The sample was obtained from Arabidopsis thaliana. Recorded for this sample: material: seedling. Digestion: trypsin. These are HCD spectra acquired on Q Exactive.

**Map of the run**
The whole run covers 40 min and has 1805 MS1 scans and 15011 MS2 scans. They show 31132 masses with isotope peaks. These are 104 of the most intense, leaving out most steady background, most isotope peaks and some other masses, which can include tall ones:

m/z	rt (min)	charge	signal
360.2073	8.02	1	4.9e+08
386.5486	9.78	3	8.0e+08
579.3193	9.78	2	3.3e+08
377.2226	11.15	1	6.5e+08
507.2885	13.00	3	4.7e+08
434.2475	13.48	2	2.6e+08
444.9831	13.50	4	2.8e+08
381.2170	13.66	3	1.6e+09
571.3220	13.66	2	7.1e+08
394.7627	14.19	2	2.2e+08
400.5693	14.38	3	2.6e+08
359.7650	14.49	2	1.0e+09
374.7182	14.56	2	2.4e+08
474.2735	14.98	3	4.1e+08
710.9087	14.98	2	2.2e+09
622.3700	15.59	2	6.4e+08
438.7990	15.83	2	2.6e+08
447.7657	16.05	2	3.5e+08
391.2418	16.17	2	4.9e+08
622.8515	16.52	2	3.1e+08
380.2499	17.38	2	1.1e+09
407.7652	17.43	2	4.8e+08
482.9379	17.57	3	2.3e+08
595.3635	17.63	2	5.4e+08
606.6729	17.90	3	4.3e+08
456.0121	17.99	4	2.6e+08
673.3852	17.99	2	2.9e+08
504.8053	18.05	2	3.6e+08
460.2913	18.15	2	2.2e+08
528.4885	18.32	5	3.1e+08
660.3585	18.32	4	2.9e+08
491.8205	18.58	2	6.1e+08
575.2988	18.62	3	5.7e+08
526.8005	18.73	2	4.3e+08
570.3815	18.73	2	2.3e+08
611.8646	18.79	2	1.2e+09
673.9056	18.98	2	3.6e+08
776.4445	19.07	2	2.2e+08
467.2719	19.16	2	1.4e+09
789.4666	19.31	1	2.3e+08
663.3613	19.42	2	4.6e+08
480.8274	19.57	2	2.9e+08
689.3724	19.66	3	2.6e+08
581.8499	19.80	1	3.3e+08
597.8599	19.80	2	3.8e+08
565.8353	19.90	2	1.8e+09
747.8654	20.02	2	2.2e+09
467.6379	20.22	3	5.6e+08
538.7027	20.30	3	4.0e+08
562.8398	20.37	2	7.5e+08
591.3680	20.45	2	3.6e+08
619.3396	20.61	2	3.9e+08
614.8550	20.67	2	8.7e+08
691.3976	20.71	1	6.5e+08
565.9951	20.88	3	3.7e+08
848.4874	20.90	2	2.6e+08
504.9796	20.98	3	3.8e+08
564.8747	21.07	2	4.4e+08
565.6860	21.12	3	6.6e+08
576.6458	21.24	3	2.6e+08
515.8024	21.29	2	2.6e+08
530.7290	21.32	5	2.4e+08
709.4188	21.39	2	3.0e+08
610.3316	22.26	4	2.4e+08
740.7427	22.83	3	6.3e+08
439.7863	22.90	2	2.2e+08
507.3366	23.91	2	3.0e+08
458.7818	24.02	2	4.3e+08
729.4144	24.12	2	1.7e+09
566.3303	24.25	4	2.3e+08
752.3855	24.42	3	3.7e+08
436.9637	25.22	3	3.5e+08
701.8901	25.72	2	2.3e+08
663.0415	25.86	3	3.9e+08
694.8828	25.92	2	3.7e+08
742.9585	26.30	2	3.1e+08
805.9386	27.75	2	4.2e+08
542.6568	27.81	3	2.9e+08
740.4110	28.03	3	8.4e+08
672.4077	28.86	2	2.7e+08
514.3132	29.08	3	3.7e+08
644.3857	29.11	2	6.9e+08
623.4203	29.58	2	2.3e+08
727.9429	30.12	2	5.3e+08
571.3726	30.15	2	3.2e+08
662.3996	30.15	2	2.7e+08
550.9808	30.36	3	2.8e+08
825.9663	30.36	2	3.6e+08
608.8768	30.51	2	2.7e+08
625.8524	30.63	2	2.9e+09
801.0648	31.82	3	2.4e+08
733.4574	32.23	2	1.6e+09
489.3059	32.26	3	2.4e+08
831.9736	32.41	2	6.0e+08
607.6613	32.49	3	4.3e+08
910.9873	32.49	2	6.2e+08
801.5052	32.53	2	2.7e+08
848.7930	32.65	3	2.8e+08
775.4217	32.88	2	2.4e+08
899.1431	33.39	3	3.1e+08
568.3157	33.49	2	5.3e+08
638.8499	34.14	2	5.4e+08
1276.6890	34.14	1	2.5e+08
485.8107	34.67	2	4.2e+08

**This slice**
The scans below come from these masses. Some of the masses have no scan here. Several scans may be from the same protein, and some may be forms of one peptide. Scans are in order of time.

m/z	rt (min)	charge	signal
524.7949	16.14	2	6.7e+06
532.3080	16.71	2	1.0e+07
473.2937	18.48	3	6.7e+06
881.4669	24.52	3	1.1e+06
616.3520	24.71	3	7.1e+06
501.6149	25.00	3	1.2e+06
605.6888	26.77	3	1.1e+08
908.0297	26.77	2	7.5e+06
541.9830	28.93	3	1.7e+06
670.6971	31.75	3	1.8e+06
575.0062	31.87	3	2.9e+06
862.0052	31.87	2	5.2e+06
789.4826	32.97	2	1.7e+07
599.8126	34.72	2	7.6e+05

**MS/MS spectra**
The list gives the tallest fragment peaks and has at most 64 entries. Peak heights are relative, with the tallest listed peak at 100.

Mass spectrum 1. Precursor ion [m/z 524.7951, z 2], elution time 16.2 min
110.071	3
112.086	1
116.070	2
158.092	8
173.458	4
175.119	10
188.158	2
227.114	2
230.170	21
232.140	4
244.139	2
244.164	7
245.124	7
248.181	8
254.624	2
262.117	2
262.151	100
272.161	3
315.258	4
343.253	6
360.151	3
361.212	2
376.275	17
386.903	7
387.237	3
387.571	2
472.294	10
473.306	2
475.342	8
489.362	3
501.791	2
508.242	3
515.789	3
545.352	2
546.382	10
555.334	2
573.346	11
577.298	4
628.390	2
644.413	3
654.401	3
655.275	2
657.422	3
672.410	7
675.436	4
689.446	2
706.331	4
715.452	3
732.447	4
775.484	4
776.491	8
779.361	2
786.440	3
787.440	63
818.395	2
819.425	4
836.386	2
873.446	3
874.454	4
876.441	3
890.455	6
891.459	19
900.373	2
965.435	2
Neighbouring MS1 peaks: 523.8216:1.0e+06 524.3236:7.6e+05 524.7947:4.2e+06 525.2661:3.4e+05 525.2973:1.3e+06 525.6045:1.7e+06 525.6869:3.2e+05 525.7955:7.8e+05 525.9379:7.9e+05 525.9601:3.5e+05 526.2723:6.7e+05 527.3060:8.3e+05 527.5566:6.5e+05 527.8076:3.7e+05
Interpreted peaks:
175.119: y1 +R
262.151: y2 +S
577.298: y5 +TVD
706.331: y6 +E
343.253: b1 +[TMT6plex]-L
472.294: b2 +E
573.346: b3 +T
672.410: b4 +V
787.440: b5 +D
158.092: y1-NH3
244.139: y2-H2O
245.124: y2-NH3
360.151: y3-NH3
555.334: b3-H2O
654.401: b4-H2O
315.258: a1
545.352: a3
644.413: a4
515.789: precursor-H2O++
112.086: imm. R-NH3
230.170: whole tag
Putative peptide: [TMT6plex]-LETVDSR
Confidence: 80%
From: NADH dehydrogenase [ubiquinone] 1 alpha subcomplex assembly factor 3 (AXX17_At3g54560, A0A178VD63), if the peptide is right

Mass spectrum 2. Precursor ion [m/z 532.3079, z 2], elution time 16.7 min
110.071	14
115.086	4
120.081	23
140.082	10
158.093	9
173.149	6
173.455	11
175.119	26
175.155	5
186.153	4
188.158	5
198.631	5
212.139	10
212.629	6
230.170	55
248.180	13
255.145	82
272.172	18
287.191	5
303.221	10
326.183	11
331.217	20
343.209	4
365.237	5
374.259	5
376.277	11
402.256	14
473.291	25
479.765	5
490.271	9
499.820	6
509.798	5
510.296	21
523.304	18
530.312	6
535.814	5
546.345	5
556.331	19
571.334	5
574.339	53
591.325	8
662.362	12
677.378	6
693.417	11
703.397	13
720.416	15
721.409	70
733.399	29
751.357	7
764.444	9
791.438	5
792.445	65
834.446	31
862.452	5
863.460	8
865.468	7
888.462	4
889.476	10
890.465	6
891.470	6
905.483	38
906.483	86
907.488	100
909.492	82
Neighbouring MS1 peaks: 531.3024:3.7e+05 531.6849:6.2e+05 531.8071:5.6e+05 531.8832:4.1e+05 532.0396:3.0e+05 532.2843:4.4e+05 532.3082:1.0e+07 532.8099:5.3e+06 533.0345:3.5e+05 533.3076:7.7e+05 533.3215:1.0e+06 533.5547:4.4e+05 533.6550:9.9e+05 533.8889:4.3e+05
Interpreted peaks:
175.119: y1 +R
272.172: y2 +P
343.209: y3 +A
591.325: y5 +TF
662.362: y6 +A
733.399: y7 +A
331.217: b1 +[TMT6plex]-T
402.256: b2 +A
473.291: b3 +A
574.339: b4 +T
721.409: b5 +F
792.445: b6 +A
158.093: y1-NH3
255.145: y2-NH3
326.183: y3-NH3
556.331: b4-H2O
703.397: b5-H2O
303.221: a1
374.259: a2
546.345: a4
693.417: a5
523.304: precursor-H2O++
120.081: imm. F
230.170: whole tag
Putative peptide: [TMT6plex]-TAATFAPR
Confidence: 99%
From: Protein RESISTANCE TO PHYTOPHTHORA 1, chloroplastic (RPH1, Q9ZU82)

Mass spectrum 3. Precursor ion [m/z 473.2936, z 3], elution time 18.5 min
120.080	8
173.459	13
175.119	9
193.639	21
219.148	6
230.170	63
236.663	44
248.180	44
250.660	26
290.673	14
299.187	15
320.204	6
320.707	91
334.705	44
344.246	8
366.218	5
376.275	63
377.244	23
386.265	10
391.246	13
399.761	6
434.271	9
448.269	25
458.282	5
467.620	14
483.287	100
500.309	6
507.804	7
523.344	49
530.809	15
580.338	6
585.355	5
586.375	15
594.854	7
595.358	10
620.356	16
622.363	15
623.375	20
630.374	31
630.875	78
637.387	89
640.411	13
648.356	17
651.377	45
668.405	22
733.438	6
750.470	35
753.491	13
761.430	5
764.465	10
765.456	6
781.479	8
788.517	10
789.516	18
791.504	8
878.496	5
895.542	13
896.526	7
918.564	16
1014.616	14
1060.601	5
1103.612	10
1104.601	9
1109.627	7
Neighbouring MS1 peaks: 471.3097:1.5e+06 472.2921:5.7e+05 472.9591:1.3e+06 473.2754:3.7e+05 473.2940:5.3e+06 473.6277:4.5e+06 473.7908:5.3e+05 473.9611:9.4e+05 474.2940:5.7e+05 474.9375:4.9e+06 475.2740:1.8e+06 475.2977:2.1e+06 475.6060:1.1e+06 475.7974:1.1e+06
Interpreted peaks:
376.275: y1 +K[TMT6plex]
523.344: y2 +F
637.387: y3 +N
750.470: y4 +I
918.564: y6 +PA
193.639: b1++ +[TMT6plex]-R
500.309: b2 +N
250.660: b2++
299.187: b3++ +P
668.405: b4 +A
334.705: b4++
781.479: b5 +I
391.246: b5++
448.269: b6++ +N
620.356: y3-NH3
733.438: y4-NH3
483.287: b2-NH3
580.338: b3-NH3
290.673: b3-NH3++
651.377: b4-NH3
764.465: b5-NH3
878.496: b6-NH3
640.411: a4
753.491: a5
467.620: precursor-NH3+++
120.080: imm. F
230.170: whole tag
Putative peptide: [TMT6plex]-RNPAINFK[TMT6plex]
Confidence: 99%
From: Serine carboxypeptidase-like 26 (SCPL26, Q9ZQQ0)

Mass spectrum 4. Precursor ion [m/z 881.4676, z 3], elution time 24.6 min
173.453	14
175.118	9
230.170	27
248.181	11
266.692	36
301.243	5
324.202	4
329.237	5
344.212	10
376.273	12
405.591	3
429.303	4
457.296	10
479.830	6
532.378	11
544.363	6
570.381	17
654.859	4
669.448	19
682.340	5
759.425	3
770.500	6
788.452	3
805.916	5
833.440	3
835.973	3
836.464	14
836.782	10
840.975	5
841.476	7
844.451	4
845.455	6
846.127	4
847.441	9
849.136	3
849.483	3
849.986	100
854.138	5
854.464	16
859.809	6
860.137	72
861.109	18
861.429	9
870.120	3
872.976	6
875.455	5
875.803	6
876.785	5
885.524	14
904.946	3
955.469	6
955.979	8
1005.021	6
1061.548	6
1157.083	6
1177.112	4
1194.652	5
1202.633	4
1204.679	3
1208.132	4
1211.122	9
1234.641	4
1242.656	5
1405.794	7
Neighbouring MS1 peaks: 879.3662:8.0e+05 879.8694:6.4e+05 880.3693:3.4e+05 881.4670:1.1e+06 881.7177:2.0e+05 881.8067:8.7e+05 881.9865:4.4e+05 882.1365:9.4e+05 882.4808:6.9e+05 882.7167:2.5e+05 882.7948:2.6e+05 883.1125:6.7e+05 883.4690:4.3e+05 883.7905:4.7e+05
Interpreted peaks:
175.118: y1 +R
532.378: y2 +K[TMT6plex]
266.692: y2++
324.202: y3++ +D
1194.652: y8
654.859: y9++ +N
805.916: y12++ +NST
344.212: b1 +[TMT6plex]-N
457.296: b2 +L
570.381: b3 +L
669.448: b4 +V
770.500: b5 +T
885.524: b6 +D
1234.641: b18++
759.425: y4-NH3
429.303: a2
860.137: precursor-CH4SO+++
875.455: precursor-H2O+++
875.803: precursor-NH3+++
230.170: whole tag
Putative peptide: [TMT6plex]-NLLVTDM[Oxidation]NSTNGTFIEDK[TMT6plex]R
Confidence: 99%
From: hypothetical protein (AT9943_LOCUS7317, A0A7G2EBX1)

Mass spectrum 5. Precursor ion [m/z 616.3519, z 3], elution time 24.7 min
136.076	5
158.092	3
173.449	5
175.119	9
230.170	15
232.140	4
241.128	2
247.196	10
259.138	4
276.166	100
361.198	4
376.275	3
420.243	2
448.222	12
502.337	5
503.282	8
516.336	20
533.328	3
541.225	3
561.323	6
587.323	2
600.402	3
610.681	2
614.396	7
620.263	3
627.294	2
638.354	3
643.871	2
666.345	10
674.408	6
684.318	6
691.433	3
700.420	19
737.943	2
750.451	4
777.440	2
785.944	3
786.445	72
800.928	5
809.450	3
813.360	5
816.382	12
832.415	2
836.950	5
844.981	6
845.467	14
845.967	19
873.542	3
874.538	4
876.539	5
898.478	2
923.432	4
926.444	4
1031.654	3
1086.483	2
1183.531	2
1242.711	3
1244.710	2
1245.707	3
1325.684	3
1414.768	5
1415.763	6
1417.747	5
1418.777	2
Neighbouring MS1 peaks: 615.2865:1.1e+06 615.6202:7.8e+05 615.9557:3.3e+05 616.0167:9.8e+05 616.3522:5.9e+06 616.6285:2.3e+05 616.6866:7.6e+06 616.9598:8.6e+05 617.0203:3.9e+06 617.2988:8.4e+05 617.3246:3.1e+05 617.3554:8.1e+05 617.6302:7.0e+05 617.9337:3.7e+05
Interpreted peaks:
175.119: y1 +R
276.166: y2 +T
620.263: y6
816.382: y8 +PV
587.323: y9++ +K[TMT6plex]
643.871: y10++ +L
561.323: b2 +[TMT6plex]-W[Dioxidation]L
674.408: b3 +L
516.336: b4++ +K[TMT6plex]
614.396: b6++ +PV
700.420: b8++ +GD
786.445: b10++ +GD
158.092: y1-NH3
259.138: y2-NH3
777.440: b10-H2O++
420.243: a1
533.328: a2
610.681: precursor-NH3+++
541.225: internal-PVGDGD
230.170: whole tag
Putative peptide: [TMT6plex]-W[Dioxidation]LLK[TMT6plex]PVGDGDTR
Confidence: 80%
From: hypothetical protein (AT9943_LOCUS7317, A0A7G2EBX1), if the peptide is right

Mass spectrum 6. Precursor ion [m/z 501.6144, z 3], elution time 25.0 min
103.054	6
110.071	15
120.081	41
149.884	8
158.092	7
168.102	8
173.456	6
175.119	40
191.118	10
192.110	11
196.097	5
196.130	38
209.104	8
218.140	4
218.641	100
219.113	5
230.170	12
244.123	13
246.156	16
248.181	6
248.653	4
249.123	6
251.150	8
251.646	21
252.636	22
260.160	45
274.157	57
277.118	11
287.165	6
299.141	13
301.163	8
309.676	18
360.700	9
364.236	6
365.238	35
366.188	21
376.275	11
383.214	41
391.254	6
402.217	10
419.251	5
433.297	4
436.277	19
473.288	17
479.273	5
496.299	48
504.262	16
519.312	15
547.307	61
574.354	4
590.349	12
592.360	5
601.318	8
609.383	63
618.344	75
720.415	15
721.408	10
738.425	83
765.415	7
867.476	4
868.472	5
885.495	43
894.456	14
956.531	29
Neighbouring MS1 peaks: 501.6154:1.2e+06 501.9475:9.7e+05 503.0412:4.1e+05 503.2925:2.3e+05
Interpreted peaks: no assignments
Putative peptide: no confident match

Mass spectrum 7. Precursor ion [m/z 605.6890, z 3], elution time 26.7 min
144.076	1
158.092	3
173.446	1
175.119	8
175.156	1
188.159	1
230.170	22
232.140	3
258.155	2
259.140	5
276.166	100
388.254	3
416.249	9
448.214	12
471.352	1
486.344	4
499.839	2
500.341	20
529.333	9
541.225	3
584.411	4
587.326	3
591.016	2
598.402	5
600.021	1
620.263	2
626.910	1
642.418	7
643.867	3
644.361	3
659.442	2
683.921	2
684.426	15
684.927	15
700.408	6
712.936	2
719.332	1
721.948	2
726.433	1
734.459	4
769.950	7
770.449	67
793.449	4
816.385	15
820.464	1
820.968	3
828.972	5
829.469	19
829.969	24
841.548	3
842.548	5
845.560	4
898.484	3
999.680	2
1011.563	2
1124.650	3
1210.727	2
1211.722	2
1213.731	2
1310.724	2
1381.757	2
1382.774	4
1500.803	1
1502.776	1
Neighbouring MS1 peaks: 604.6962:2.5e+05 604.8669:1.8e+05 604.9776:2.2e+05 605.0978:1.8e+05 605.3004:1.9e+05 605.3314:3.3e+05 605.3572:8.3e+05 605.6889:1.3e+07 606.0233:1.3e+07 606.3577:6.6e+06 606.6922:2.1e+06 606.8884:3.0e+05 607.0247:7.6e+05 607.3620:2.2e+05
Interpreted peaks:
175.119: y1 +R
276.166: y2 +T
448.214: y4 +GD
620.263: y6 +GD
719.332: y7 +V
816.385: y8 +P
587.326: y9++ +K[TMT6plex]
643.867: y10++ +L
700.408: y11++ +L
416.249: b1 +[TMT6plex]-W
529.333: b2 +L
642.418: b3 +L
999.680: b4 +K[TMT6plex]
500.341: b4++
598.402: b6++ +PV
626.910: b7++ +G
684.426: b8++ +D
712.936: b9++ +G
770.449: b10++ +D
820.968: b11++ +T
158.092: y1-NH3
258.155: y2-H2O
259.140: y2-NH3
1382.774: y11-NH3
388.254: a1
471.352: internal-LK[TMT6plex]
541.225: internal-PVGDGD
230.170: whole tag
684.927: b8++ iso1
Putative peptide: [TMT6plex]-WLLK[TMT6plex]PVGDGDTR
Confidence: 99%
From: hypothetical protein (AT9943_LOCUS7317, A0A7G2EBX1)

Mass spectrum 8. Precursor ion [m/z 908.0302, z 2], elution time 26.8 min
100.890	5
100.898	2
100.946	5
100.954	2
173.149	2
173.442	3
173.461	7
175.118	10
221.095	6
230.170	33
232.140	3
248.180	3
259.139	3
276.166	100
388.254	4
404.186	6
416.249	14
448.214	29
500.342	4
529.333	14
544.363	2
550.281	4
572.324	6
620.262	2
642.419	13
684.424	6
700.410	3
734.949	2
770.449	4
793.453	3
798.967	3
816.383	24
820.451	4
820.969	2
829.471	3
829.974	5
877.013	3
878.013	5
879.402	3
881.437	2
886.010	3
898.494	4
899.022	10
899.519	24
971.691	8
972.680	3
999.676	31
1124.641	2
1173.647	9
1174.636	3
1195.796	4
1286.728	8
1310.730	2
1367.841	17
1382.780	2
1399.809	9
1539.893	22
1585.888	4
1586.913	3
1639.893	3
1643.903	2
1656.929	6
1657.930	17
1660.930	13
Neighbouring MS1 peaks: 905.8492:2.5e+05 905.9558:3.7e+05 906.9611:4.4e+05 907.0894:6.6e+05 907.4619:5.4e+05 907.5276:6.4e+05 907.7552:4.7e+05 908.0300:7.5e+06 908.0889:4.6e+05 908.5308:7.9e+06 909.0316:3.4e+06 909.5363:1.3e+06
The same neutral mass as scan 7, at another charge and at about the same time. Shared peaks include scan 7's b10++, b11++, y1, y2, y4, y6, y8 and y11++.
Interpreted peaks:
175.118: y1 +R
276.166: y2 +T
448.214: y4 +GD
620.262: y6 +GD
816.383: y8 +PV
1173.647: y9 +K[TMT6plex]
1286.728: y10 +L
1399.809: y11 +L
700.410: y11++
416.249: b1 +[TMT6plex]-W
529.333: b2 +L
642.419: b3 +L
999.676: b4 +K[TMT6plex]
1195.796: b6 +PV
1367.841: b8 +GD
684.424: b8++
1539.893: b10 +GD
770.449: b10++
820.969: b11++ +T
259.139: y2-NH3
1382.780: y11-NH3
388.254: a1
899.022: precursor-H2O++
899.519: precursor-NH3++
230.170: whole tag
Putative peptide: [TMT6plex]-WLLK[TMT6plex]PVGDGDTR
Confidence: 99%
From: hypothetical protein (AT9943_LOCUS7317, A0A7G2EBX1)

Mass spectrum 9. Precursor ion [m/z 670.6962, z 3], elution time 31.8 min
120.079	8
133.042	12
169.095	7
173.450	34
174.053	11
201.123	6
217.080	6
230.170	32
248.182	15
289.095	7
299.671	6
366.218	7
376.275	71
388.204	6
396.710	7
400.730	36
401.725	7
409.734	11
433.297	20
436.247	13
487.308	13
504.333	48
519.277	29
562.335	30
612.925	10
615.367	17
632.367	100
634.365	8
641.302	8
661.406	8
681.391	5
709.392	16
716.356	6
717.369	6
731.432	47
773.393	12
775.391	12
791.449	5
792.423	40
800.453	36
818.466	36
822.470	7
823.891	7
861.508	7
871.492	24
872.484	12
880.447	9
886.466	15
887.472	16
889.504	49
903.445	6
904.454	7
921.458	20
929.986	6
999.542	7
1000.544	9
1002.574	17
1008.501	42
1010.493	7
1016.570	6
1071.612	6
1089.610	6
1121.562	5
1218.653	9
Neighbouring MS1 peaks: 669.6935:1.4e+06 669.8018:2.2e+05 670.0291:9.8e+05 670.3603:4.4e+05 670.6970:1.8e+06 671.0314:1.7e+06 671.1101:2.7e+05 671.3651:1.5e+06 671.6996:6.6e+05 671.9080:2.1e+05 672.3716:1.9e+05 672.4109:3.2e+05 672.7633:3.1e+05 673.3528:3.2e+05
Interpreted peaks:
376.275: y1 +K[TMT6plex]
504.333: y2 +Q
792.423: y4 +C[Carbamidomethyl]Q
396.710: y4++
921.458: y5 +E
1008.501: y6 +S
1121.562: y7 +L
519.277: b3 +[TMT6plex]-MSA
632.367: b4 +L
731.432: b5 +V
818.466: b6 +S
889.504: b7 +A
1002.574: b8 +L
1089.610: b9 +S
1218.653: b10 +E
487.308: y2-NH3
615.367: y3-NH3
775.391: y4-NH3
388.204: y4-NH3++
903.445: y5-H2O
904.454: y5-NH3
800.453: b6-H2O
871.492: b7-H2O
1071.612: b9-H2O
861.508: a7
201.123: internal-LS
217.080: internal-SE
289.095: internal-C[Carbamidomethyl]Q
133.042: imm. C(cam)
230.170: whole tag
Putative peptide: [TMT6plex]-MSALVSALSEC[Carbamidomethyl]QQK[TMT6plex]
Confidence: 99%
From: Proline-tRNA ligase (DUF1680) (At5g12950, Q9LXU4)

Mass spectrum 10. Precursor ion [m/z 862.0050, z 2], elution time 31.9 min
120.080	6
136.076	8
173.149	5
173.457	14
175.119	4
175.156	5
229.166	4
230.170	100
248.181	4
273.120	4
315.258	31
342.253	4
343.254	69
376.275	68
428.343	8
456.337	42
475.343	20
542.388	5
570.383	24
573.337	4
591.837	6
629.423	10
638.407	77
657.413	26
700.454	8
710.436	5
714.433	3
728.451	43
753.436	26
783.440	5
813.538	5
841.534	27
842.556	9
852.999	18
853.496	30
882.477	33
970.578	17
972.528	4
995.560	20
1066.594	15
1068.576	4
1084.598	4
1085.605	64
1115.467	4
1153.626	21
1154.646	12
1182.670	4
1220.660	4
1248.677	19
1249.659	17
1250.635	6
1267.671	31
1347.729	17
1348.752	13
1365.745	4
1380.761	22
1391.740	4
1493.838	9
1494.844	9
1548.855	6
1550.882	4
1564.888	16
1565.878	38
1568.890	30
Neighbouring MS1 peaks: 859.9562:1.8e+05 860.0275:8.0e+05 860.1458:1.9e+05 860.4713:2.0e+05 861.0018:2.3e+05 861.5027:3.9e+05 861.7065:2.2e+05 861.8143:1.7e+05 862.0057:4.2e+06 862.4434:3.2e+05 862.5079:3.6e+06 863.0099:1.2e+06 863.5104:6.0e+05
Interpreted peaks:
376.275: y1 +K[TMT6plex]
475.343: y2 +V
638.407: y3 +Y
753.436: y4 +D
882.477: y5 +E
995.560: y6 +I
1066.594: y7 +A
1153.626: y8 +S
1267.671: y9 +N
1380.761: y10 +I
343.254: b1 +[TMT6plex]-L
456.337: b2 +I
570.383: b3 +N
657.413: b4 +S
728.451: b5 +A
841.534: b6 +I
970.578: b7 +E
1085.605: b8 +D
1248.677: b9 +Y
1347.729: b10 +V
1249.659: y9-H2O
1250.635: y9-NH3
710.436: b5-H2O
1068.576: b8-NH3
315.258: a1
428.343: a2
542.388: a3
629.423: a4
700.454: a5
813.538: a6
852.999: precursor-H2O++
853.496: precursor-NH3++
273.120: internal-NSA
136.076: imm. Y
230.170: whole tag
Putative peptide: [TMT6plex]-LINSAIEDYVK[TMT6plex]
Confidence: 99%
From: peptidylprolyl isomerase (AN1_LOCUS9475, A0A654EXL8)

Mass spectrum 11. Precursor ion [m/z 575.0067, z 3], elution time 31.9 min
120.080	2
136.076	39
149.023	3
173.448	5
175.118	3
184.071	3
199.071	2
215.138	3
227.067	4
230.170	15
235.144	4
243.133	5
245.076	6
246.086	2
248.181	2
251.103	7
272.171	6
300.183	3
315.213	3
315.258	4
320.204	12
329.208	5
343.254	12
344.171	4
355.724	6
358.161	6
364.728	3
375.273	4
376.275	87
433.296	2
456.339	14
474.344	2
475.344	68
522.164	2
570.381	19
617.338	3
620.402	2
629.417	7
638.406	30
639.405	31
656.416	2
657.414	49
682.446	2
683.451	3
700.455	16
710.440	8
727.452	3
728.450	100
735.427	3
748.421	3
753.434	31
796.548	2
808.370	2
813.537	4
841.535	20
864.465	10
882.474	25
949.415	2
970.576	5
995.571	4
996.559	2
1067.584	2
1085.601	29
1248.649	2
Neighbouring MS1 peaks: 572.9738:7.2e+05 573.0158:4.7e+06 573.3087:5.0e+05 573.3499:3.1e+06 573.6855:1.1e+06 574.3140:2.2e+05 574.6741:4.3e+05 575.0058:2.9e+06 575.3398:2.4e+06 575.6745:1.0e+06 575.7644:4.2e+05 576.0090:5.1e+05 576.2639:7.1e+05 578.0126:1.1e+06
Same neutral mass as scan 10, at another charge and at about the same time. Shared peaks include scan 10's b6, b7, b8, y1, y2, y3, y4 and y5.
Interpreted peaks:
376.275: y1 +K[TMT6plex]
475.344: y2 +V
638.406: y3 +Y
753.434: y4 +D
882.474: y5 +E
343.254: b1 +[TMT6plex]-L
456.339: b2 +I
570.381: b3 +N
657.414: b4 +S
728.450: b5 +A
841.535: b6 +I
970.576: b7 +E
1085.601: b8 +D
735.427: y4-H2O
864.465: y5-H2O
639.405: b4-H2O
710.440: b5-H2O
1067.584: b8-H2O
315.258: a1
629.417: a4
700.455: a5
813.537: a6
215.138: internal-IE-CO
227.067: internal-ED-H2O
243.133: internal-IE
245.076: internal-ED
358.161: internal-IED
136.076: imm. Y
230.170: whole tag
Putative peptide: [TMT6plex]-LINSAIEDYVK[TMT6plex]
Confidence: 99%
From: peptidylprolyl isomerase (AN1_LOCUS9475, A0A654EXL8)

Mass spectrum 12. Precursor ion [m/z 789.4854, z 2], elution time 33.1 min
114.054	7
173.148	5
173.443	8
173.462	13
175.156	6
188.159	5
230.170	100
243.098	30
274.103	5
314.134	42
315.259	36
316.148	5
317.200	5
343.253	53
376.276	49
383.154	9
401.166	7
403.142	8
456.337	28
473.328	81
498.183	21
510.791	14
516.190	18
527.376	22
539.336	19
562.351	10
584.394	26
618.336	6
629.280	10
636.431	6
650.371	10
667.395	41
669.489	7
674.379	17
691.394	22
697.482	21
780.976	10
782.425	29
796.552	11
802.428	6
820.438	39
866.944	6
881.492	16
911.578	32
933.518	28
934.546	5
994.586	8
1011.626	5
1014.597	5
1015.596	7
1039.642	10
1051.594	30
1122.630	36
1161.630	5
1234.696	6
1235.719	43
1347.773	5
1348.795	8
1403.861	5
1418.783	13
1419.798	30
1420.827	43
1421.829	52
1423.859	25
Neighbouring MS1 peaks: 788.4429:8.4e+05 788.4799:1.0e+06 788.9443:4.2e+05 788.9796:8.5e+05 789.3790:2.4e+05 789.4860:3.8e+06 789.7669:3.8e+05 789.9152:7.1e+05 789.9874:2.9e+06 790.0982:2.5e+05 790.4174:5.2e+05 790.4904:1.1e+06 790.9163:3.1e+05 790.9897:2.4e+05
Interpreted peaks:
376.276: y1 +K[TMT6plex]
539.336: y2 +Y
667.395: y3 +Q
782.425: y4 +D
881.492: y5 +V
994.586: y6 +L
1051.594: y7 +G
1122.630: y8 +A
1235.719: y9 +L
343.253: b1 +[TMT6plex]-I
456.337: b2 +L
527.376: b3 +A
584.394: b4 +G
697.482: b5 +L
796.552: b6 +V
911.578: b7 +D
1039.642: b8 +Q
650.371: y3-NH3
315.259: a1
669.489: a5
780.976: precursor-NH3++
230.170: whole tag
Putative peptide: [TMT6plex]-ILAGLVDQYK[TMT6plex]
Confidence: 99%
From: Proline-tRNA ligase (DUF1680) (At5g12950, Q9LXU4)

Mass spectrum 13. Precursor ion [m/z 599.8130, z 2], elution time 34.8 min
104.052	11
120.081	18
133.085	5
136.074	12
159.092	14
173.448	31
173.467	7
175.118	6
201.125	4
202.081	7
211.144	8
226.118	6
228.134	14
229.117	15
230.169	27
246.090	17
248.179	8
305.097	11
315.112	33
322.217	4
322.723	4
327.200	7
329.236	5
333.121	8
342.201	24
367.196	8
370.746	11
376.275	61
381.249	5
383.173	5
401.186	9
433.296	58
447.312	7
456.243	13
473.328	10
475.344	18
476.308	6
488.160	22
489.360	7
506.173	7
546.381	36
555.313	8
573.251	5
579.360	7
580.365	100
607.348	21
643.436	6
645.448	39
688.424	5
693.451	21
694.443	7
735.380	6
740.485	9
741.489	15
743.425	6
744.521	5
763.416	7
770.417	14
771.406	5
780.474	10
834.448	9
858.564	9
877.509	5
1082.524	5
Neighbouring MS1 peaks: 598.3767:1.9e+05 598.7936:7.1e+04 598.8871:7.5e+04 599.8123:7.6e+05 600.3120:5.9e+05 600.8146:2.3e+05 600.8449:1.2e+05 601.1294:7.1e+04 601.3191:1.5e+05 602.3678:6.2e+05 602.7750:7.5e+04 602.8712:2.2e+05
Interpreted peaks:
376.275: y1 +K[TMT6plex]
433.296: y2 +G
580.365: y3 +F
693.451: y4 +I
780.474: y5 +S
305.097: b2 +[Acetyl]-MM
506.173: b4 +NS
488.160: b4-H2O
315.112: internal-MNS-H2O
333.121: internal-MNS
104.052: imm. M
120.081: imm. F
230.169: whole tag
Putative peptide: [Acetyl]-MMNSIFGK[TMT6plex]
Confidence: 99%
From: Vacuolar protein sorting-associated protein 2 homolog 1 (VPS2.1, Q9SKI2)

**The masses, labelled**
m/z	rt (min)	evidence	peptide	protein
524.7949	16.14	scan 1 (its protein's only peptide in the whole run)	[TMT6plex]-LETVDSR (uncertain)	NADH dehydrogenase [ubiquinone] 1 alpha subcomplex assembly factor 3 (A0A178VD63), if the peptide is right (rests on one peptide)
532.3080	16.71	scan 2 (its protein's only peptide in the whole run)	[TMT6plex]-TAATFAPR	RPH1 (rests on one peptide)
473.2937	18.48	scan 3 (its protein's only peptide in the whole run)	[TMT6plex]-RNPAINFK[TMT6plex]	SCPL26 (rests on one peptide)
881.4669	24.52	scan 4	[TMT6plex]-NLLVTDM[Oxidation]NSTNGTFIEDK[TMT6plex]R	hypothetical protein (A0A7G2EBX1)
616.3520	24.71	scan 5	[TMT6plex]-W[Dioxidation]LLK[TMT6plex]PVGDGDTR (uncertain)	hypothetical protein (A0A7G2EBX1), if the peptide is right
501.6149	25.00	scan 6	unlabelled	-
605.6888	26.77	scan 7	[TMT6plex]-WLLK[TMT6plex]PVGDGDTR	hypothetical protein (A0A7G2EBX1)
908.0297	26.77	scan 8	[TMT6plex]-WLLK[TMT6plex]PVGDGDTR	hypothetical protein (A0A7G2EBX1)
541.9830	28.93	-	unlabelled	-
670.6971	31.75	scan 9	[TMT6plex]-MSALVSALSEC[Carbamidomethyl]QQK[TMT6plex]	Proline-tRNA ligase (DUF1680) (Q9LXU4)
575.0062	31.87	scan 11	[TMT6plex]-LINSAIEDYVK[TMT6plex]	peptidylprolyl isomerase (A0A654EXL8)
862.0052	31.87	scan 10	[TMT6plex]-LINSAIEDYVK[TMT6plex]	peptidylprolyl isomerase (A0A654EXL8)
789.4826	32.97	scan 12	[TMT6plex]-ILAGLVDQYK[TMT6plex]	Proline-tRNA ligase (DUF1680) (Q9LXU4)
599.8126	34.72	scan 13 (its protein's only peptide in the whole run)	[Acetyl]-MMNSIFGK[TMT6plex]	VPS2.1 (rests on one peptide)

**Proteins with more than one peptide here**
- Scans 4, 7 and 8: 2 peptides of hypothetical protein (AT9943_LOCUS7317, A0A7G2EBX1). These scans cover residues 718-729 and 779-797 of its 840 residues. Scan 5 may belong here too.
- Scans 9 and 12: 2 peptides of Proline-tRNA ligase (DUF1680) (At5g12950, Q9LXU4). These scans cover residues 194-207 and 240-249 of its 861 residues.